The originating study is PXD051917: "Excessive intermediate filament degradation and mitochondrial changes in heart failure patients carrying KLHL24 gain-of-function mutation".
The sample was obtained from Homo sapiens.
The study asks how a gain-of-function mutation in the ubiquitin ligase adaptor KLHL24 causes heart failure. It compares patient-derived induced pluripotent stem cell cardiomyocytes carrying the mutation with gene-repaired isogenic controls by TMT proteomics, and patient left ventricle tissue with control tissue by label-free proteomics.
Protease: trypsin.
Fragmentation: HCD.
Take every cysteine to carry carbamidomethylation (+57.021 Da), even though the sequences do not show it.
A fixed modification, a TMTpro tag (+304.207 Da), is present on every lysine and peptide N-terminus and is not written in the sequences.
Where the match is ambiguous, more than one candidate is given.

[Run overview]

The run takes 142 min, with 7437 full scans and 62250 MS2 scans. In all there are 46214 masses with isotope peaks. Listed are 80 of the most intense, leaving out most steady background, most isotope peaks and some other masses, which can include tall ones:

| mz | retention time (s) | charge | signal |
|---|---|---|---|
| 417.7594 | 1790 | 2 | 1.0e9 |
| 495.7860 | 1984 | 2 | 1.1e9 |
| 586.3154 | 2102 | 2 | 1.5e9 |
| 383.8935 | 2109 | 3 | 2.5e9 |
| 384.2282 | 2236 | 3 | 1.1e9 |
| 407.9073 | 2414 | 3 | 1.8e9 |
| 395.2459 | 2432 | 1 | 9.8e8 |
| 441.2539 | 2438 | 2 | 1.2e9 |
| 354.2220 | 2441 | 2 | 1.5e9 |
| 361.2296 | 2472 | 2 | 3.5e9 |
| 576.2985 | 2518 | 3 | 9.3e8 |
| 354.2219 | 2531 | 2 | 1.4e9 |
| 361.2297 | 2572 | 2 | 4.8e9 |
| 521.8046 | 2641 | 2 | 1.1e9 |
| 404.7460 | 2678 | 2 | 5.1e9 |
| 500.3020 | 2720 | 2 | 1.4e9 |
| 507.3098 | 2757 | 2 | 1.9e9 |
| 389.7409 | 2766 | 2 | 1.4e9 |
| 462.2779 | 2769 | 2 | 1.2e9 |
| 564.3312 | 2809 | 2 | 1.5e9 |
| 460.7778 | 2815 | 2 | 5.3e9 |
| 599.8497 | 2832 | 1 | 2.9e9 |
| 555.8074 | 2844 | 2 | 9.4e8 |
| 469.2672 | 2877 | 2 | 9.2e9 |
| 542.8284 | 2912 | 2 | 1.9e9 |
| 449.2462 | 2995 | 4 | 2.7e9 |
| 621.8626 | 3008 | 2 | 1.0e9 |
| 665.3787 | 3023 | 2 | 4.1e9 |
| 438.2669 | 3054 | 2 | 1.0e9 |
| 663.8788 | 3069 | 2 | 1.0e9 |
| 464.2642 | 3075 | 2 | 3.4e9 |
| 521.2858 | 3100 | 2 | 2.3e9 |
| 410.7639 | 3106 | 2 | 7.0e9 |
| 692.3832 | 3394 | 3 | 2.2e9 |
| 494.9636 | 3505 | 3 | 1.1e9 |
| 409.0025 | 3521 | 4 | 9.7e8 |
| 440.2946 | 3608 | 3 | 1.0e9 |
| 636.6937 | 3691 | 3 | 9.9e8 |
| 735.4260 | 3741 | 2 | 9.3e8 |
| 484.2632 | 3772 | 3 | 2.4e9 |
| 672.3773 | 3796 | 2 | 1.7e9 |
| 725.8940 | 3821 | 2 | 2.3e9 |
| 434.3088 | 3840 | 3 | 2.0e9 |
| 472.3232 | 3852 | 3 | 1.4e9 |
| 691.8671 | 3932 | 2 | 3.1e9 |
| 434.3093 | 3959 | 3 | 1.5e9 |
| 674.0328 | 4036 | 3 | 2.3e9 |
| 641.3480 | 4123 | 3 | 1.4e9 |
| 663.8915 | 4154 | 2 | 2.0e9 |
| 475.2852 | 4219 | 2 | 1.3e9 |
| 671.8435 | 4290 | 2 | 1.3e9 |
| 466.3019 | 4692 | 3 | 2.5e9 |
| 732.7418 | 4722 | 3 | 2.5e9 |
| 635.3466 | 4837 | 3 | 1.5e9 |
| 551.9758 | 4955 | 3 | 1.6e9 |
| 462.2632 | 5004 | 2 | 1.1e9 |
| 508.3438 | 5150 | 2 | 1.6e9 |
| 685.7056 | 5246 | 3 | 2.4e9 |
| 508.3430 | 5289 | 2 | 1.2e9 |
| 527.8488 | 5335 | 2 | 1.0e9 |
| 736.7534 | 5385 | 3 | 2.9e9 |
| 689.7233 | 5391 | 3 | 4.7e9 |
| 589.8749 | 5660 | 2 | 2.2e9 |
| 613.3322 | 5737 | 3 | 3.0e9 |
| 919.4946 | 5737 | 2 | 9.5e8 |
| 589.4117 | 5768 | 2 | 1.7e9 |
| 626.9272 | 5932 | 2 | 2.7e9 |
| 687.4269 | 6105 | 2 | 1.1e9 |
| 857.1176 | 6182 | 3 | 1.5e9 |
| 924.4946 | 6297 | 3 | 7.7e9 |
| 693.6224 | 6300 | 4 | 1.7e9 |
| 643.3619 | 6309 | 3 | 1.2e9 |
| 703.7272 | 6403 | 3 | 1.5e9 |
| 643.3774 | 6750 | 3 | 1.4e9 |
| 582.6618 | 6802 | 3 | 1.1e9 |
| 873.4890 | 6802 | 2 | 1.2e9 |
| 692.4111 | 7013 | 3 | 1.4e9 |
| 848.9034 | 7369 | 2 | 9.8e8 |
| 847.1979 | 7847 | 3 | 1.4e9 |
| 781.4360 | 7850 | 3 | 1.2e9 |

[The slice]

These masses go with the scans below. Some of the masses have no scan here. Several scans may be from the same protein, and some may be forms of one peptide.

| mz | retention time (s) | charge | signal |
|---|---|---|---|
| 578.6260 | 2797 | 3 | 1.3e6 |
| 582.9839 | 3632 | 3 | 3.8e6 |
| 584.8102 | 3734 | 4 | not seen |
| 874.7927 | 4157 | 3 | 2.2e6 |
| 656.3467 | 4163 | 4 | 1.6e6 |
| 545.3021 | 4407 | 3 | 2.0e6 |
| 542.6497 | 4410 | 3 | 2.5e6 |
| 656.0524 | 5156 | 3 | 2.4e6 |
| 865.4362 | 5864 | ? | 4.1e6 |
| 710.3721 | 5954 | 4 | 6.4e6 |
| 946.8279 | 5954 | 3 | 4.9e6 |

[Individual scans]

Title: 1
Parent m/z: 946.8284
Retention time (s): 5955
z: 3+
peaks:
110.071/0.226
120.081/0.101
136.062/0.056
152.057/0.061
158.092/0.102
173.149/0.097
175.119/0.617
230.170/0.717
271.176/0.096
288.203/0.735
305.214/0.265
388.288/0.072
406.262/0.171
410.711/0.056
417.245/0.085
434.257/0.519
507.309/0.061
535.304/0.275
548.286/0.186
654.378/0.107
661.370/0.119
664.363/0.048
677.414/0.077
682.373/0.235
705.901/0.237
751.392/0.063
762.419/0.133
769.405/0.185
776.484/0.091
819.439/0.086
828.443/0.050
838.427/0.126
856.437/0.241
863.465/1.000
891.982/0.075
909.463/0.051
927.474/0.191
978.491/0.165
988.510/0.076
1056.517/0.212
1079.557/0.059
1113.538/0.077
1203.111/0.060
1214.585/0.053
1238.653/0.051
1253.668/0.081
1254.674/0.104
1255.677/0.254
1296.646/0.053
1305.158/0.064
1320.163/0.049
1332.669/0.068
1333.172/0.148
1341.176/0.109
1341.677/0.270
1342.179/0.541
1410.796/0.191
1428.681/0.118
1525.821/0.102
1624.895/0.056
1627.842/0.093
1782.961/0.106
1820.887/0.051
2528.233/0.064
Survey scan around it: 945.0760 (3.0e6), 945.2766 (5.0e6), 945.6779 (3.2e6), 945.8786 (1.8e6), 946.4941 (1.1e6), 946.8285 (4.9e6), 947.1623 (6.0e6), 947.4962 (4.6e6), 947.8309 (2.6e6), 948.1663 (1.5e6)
What each peak is: {"y7": 863.465, "y2": 288.203, "y1": 175.119, "b1": 434.257, "b2": 535.304, "intact tag": 305.214, "b5": 856.437, "y9^2": 705.901, "b3": 682.373, "b7": 1056.517, "b6": 927.474, "y9": 1410.796, "y4": 548.286, "b4": 769.405, "a1": 406.262, "y8": 978.491, "y6": 762.419, "b5-H2O": 838.427, "y5": 661.370, "b11": 1428.681, "a3": 654.378, "y13": 1782.961, "y1-NH3": 158.092, "y10": 1525.821, "immonium F": 120.081, "y2-NH3": 271.176, "y3": 417.245, "b8": 1113.538, "b13^2": 988.510, "y13^2": 891.982, "b4-H2O": 751.392, "a2": 507.309, "y19^2": 1203.111, "y11": 1624.895, "b9": 1214.585, "b6-H2O": 909.463, "a5": 828.443, "b3-H2O": 664.363}
Interpretation: ETFSSAEGTVDKDTTIMELR (99%)
Source protein: Transcriptional regulator ATRX (ATRX, P46100)

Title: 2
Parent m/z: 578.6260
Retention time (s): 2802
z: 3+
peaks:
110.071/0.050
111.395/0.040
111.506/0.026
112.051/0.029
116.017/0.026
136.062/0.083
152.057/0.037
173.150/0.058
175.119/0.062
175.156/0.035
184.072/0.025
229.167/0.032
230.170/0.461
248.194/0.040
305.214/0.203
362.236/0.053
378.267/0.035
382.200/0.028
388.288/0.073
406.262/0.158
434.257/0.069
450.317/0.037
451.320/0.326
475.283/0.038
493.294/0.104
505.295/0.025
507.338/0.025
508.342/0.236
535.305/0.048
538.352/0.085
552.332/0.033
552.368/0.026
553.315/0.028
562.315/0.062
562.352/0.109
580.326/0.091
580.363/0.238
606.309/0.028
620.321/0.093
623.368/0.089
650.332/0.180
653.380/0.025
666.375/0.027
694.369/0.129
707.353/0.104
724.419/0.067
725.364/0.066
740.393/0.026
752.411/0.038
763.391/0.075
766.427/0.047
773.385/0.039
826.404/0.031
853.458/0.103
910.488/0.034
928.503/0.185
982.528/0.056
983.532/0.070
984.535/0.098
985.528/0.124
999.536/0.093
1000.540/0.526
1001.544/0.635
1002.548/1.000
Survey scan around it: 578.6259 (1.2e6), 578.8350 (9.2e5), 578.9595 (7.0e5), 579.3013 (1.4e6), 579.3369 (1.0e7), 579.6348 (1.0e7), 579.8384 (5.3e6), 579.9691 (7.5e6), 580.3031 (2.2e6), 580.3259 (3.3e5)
What each peak is: {"y1": 451.320, "y2": 580.363, "intact tag": 305.214, "b1": 406.262, "b4": 694.369, "y2-H2O": 562.352, "b2": 493.294, "b3": 580.326, "b3-H2O": 562.315, "y4": 766.427, "b2-H2O": 475.283, "a1": 378.267, "a3": 552.332, "a4": 666.375}
Interpretation: TSSNCNGEEK (99%)
Source protein: Transcriptional regulator ATRX (ATRX, P46100)

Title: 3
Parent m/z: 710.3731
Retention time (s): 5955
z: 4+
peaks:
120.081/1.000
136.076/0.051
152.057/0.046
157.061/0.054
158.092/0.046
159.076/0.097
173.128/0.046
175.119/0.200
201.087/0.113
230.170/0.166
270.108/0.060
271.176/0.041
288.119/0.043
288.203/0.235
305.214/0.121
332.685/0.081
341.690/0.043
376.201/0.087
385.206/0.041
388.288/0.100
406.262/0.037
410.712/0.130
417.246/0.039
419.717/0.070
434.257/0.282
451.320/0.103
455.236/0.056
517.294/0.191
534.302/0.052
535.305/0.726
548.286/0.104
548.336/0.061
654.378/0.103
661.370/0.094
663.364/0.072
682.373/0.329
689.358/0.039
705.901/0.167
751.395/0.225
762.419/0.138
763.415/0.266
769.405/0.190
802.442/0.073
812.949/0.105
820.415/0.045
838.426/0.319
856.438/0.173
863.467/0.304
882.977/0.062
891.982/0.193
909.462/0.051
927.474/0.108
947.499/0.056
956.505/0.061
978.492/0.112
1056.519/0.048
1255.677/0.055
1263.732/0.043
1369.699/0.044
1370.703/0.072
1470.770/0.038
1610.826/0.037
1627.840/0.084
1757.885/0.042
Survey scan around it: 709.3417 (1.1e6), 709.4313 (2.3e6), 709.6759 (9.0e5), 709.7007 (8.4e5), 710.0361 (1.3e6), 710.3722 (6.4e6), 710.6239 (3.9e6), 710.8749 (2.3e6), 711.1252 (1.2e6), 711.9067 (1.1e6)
Same neutral mass as scan 1, in a different charge state and at about the same time. The peaks in common include scan 1's y3, y4, y5, y6, y7, y8, y9^2 and y13^2.
What each peak is: {"immonium F": 120.081, "b2": 535.305, "b3": 682.373, "b5-H2O": 838.426, "y7": 863.467, "b1": 434.257, "y10^2": 763.415, "y2": 288.203, "b4-H2O": 751.395, "y1": 175.119, "y13^2": 891.982, "b2-H2O": 517.294, "b4": 769.405, "b5": 856.438, "y9^2": 705.901, "y6": 762.419, "intact tag": 305.214, "int AE": 201.087, "y8": 978.492, "b6": 927.474, "y11^2": 812.949, "y4": 548.286, "a3": 654.378, "int SA": 159.076, "y5": 661.370, "int DKD": 663.364, "y13-H2O^2": 882.977, "int DK": 548.336, "y14^2": 956.505, "int SAE-H2O": 270.108, "y14-H2O^2": 947.499, "b6-H2O": 909.462, "b7": 1056.519, "y1-NH3": 158.092, "int SAE": 288.119, "y2-NH3": 271.176, "y3": 417.246, "a1": 406.262}
Interpretation: ETFSSAEGTVDKDTTIMELR (99%)
Source protein: Transcriptional regulator ATRX (ATRX, P46100)

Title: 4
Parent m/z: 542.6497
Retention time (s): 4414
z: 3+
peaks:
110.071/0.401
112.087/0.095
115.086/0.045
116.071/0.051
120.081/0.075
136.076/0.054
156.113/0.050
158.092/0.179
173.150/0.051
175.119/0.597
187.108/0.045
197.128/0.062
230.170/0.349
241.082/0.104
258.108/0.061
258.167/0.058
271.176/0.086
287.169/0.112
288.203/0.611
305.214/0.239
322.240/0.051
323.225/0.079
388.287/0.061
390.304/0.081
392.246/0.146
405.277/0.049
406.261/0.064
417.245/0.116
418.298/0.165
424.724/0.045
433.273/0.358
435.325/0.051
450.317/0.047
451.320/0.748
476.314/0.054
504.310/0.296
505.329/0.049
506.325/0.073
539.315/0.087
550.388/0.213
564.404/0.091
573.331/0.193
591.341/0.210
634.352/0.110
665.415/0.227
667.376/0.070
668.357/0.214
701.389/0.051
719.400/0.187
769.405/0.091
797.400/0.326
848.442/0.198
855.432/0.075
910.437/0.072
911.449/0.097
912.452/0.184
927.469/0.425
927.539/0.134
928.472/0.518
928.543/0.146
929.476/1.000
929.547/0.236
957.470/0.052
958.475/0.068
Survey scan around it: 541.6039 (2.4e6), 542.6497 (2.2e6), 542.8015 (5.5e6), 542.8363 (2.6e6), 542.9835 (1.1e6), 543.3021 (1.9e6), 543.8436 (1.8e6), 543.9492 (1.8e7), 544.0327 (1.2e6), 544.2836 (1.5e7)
What each peak is: {"y1": 451.320, "b1": 433.273, "b2": 504.310, "intact tag": 305.214, "y3": 665.415, "y2": 550.388, "b3": 591.341, "b5": 848.442, "b3-H2O": 573.331, "b4": 719.400, "a2": 476.314, "b4-H2O": 701.389, "a1": 405.277}
Interpretation: QASQELDVK (99%)
Source protein: Transcriptional regulator ATRX (ATRX, P46100)

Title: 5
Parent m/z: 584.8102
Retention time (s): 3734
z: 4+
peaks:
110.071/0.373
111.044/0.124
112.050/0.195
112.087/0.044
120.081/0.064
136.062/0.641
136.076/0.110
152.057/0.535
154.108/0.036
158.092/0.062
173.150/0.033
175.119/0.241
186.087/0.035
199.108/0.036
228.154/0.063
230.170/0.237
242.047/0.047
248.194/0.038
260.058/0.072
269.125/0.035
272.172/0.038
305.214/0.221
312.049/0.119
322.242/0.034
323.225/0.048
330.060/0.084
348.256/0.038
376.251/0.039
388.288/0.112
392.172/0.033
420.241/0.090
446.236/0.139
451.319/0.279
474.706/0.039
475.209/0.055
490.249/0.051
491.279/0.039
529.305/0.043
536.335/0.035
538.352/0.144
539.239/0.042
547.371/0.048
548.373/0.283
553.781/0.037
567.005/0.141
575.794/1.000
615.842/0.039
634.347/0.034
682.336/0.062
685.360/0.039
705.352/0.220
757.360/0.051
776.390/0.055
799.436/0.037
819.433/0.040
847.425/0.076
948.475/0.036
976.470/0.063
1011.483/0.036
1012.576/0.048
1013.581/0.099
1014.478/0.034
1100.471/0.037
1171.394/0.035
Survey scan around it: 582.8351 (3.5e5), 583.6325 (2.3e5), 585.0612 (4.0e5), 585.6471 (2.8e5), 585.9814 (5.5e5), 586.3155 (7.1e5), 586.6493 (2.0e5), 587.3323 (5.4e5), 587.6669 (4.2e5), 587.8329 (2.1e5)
What each peak is: {"immonium H": 110.071, "y1": 451.319, "intact tag": 305.214, "y2": 538.352, "b1": 420.241, "immonium F": 120.081, "b3": 682.336, "y9-NH3^2": 819.433, "b7": 1100.471}
Interpretation: DFDSSEDEKHSK (90%)
Source protein: Transcriptional regulator ATRX (ATRX, P46100)

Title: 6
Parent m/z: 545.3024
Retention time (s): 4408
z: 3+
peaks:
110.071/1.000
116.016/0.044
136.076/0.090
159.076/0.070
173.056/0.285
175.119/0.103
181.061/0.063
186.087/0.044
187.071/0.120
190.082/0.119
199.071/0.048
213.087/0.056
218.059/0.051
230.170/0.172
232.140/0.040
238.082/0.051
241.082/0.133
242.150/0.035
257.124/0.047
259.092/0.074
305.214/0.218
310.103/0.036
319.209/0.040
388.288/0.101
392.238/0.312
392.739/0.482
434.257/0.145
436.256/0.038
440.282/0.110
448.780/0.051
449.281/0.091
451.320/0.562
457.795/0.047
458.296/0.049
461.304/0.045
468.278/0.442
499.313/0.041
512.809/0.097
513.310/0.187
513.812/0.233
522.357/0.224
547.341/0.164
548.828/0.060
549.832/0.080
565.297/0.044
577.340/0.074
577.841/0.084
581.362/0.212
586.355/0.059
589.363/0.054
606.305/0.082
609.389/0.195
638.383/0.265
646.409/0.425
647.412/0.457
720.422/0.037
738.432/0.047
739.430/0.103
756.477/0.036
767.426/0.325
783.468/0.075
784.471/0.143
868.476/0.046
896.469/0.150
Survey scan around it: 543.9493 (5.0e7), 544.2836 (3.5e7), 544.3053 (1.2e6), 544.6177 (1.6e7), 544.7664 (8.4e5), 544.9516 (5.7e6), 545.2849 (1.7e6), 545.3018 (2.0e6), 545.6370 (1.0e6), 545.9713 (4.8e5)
What each peak is: {"y1": 451.320, "b1": 468.278, "b4": 767.426, "b3": 638.383, "y2": 522.357, "intact tag": 305.214, "b2": 581.362, "y3": 609.389, "b5": 896.469, "a1": 440.282, "a4": 739.430, "immonium Y": 136.076, "y4": 738.432, "a5": 868.476, "y4-H2O": 720.422}
Interpretation: YIGEEESAK (99%)
Source protein: Calmodulin-regulated spectrin-associated protein 1 (CAMSAP1, Q5T5Y3)

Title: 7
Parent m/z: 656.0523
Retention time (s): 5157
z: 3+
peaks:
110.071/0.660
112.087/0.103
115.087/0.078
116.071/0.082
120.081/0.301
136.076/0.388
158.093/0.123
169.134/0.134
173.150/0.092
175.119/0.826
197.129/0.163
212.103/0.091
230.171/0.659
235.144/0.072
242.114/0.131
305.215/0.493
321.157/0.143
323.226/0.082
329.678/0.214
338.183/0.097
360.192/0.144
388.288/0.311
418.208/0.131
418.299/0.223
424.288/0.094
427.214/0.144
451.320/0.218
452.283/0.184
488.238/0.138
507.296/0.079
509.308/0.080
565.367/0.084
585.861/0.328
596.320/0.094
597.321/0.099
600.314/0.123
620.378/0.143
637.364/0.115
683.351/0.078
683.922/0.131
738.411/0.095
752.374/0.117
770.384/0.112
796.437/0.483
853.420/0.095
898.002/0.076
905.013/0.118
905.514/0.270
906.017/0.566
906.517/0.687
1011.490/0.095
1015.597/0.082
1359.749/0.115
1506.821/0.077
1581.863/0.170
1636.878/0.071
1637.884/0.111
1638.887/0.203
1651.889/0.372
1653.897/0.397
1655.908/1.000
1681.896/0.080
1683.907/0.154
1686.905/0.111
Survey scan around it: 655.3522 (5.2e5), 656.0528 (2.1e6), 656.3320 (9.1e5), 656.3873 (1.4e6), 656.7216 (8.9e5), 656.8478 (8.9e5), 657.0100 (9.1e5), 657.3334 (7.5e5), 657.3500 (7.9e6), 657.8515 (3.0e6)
What each peak is: {"y1": 175.119, "intact tag": 305.215, "y6": 796.437, "immonium Y": 136.076, "b5^2": 585.861, "immonium F": 120.081, "b1": 452.283, "int PVY": 360.192, "y2-NH3": 321.157, "b7^2": 683.922, "y4": 600.314, "y1-NH3": 158.093, "b3": 637.364, "immonium R-NH3": 112.087, "y2": 338.183, "b4": 738.411, "a1": 424.288, "b2": 509.308}
Interpretation: FGQTKPVYVYR (99%)
Source protein: Transcriptional regulator ATRX (ATRX, P46100)

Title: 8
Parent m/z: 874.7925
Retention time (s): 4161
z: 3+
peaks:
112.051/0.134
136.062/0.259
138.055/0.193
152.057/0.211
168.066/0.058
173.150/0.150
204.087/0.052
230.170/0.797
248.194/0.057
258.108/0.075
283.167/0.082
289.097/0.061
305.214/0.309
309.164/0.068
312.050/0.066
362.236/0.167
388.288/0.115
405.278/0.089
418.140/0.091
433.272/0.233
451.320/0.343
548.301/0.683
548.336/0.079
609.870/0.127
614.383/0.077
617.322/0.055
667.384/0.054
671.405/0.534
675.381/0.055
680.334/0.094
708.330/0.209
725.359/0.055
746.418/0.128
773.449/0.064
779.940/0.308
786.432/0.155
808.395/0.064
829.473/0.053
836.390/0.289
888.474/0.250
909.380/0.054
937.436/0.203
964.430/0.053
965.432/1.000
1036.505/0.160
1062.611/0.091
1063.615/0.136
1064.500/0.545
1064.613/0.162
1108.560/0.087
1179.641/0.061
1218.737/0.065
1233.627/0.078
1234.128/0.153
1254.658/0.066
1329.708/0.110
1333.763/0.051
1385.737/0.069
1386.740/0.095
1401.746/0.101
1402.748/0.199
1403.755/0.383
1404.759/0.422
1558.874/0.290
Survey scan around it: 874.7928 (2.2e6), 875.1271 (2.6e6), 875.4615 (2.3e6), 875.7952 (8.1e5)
What each peak is: {"b6": 965.432, "b3": 548.301, "b7": 1064.500, "y3": 671.405, "y1": 451.320, "intact tag": 305.214, "y8^2": 779.940, "y8": 1558.874, "b5": 836.390, "int PQDKD": 888.474, "b2": 433.272, "b4": 708.330, "a6": 937.436, "b1": 362.236, "a7": 1036.505, "y4": 786.432, "y5^2": 609.870, "a4": 680.334, "int CQE": 418.140, "a2": 405.278, "int DK": 548.336, "y2": 614.383, "int QE": 258.108, "y5": 1218.737, "a5": 808.395, "int PQDK": 773.449, "int CQ": 289.097, "y6^2": 667.384, "y9^2": 829.473, "y6": 1333.763}
Interpretation: GADCQEVPQDKDGYK (99%)
Source protein: Transcriptional regulator ATRX (ATRX, P46100)

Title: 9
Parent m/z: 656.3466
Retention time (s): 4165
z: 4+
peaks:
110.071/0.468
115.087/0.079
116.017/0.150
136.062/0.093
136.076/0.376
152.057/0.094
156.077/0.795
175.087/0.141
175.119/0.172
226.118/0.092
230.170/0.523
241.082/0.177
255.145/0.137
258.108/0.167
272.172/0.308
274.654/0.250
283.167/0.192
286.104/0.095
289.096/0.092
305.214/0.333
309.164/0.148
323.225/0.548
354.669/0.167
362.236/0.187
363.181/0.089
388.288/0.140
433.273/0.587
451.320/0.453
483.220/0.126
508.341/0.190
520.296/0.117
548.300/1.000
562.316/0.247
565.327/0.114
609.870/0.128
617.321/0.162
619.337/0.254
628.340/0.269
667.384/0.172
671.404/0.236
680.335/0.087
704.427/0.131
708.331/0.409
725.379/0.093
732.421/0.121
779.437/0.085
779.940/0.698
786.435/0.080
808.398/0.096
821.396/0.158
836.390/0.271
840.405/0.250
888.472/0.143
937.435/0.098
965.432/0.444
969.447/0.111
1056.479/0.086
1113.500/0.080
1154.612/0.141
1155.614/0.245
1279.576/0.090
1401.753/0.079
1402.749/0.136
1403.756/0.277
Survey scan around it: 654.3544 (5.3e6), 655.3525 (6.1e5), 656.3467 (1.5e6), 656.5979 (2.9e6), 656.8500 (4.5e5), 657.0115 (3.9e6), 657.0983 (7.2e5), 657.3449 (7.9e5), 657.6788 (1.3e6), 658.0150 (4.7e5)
Same neutral mass as scan 8, at another charge and at about the same time. Shared peaks include that scan's b5, b6, y1, y3, y4, y5^2, y6^2 and y8^2.
What each peak is: {"b3": 548.300, "y8^2": 779.940, "b2": 433.273, "y1": 451.320, "b6": 965.432, "b4": 708.331, "immonium Y": 136.076, "intact tag": 305.214, "b5": 836.390, "y3": 671.404, "b1": 362.236, "y6^2": 667.384, "int PQDKD": 888.472, "y5^2": 609.870, "y8^3": 520.296, "a6": 937.435, "a5": 808.398, "a4": 680.335, "y4": 786.435}
Interpretation: GADCQEVPQDKDGYK (99%)
Source protein: Transcriptional regulator ATRX (ATRX, P46100)

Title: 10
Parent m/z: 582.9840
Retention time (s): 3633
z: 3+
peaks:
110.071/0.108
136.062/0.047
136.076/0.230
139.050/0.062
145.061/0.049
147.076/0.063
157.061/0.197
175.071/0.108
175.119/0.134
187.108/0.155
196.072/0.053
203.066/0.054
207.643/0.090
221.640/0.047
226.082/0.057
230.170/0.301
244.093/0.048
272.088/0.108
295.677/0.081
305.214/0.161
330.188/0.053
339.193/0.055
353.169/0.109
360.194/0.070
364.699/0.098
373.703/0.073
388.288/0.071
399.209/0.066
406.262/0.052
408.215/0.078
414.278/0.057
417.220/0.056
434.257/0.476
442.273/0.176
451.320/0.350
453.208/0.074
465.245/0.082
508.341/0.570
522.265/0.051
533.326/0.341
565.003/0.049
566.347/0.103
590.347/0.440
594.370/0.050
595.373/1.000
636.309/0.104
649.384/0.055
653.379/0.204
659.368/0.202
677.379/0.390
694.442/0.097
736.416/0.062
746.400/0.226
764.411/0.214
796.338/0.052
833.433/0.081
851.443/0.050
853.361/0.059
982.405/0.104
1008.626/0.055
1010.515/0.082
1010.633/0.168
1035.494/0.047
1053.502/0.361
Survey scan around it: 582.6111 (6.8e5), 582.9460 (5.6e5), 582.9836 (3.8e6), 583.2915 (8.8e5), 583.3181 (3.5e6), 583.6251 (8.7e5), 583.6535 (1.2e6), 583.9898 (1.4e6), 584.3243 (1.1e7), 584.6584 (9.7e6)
What each peak is: {"y3": 595.373, "y2": 508.341, "b1": 434.257, "b3": 590.347, "b4": 677.379, "b8": 1053.502, "y1": 451.320, "b2": 533.326, "b5-H2O": 746.400, "b5": 764.411, "b4-H2O": 659.368, "int SS-H2O": 157.061, "intact tag": 305.214, "int VS": 187.108, "int SS": 175.071, "y4": 694.442, "b6-H2O": 833.433, "int SS-CO": 147.076, "a5": 736.416, "a4": 649.384, "int SD": 203.066, "a1": 406.262, "b6": 851.443, "int GS": 145.061, "b8-H2O": 1035.494}
Interpretation: EVGSSSSDVSGK (99%)
Source protein: Calmodulin-regulated spectrin-associated protein 1 (CAMSAP1, Q5T5Y3)
Likely interfering peptide: CGNCGEISDK, charge 3, m/z 583.29; its peaks: b2 522.265, y2 566.347, b3 636.309, y3 653.379, b4 796.338, b5 853.361, b6 982.405

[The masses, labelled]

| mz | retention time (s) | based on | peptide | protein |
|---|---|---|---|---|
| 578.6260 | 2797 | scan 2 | TSSNCNGEEK | ATRX |
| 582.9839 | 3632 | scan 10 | EVGSSSSDVSGK | CAMSAP1 |
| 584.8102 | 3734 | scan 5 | DFDSSEDEKHSK | ATRX |
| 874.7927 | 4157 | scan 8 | GADCQEVPQDKDGYK | ATRX |
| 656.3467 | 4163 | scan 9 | GADCQEVPQDKDGYK | ATRX |
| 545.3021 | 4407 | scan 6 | YIGEEESAK | CAMSAP1 |
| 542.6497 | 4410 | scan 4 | QASQELDVK | ATRX |
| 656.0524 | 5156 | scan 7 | FGQTKPVYVYR | ATRX |
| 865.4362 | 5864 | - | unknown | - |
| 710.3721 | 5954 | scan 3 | ETFSSAEGTVDKDTTIMELR | ATRX |
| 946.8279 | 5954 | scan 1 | ETFSSAEGTVDKDTTIMELR | ATRX |

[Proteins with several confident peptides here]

- Scans 1, 2, 3, 4, 5, 7, 8 and 9: 6 peptides of Transcriptional regulator ATRX (ATRX, P46100). These scans cover residues 320-329, 602-616, 846-857, 886-905, 2154-2164 and 2377-2385 of its 2492 residues.
- Scans 6 and 10: 2 peptides of Calmodulin-regulated spectrin-associated protein 1 (CAMSAP1, Q5T5Y3). These scans cover residues 764-772 and 1207-1218 of its 1602 residues.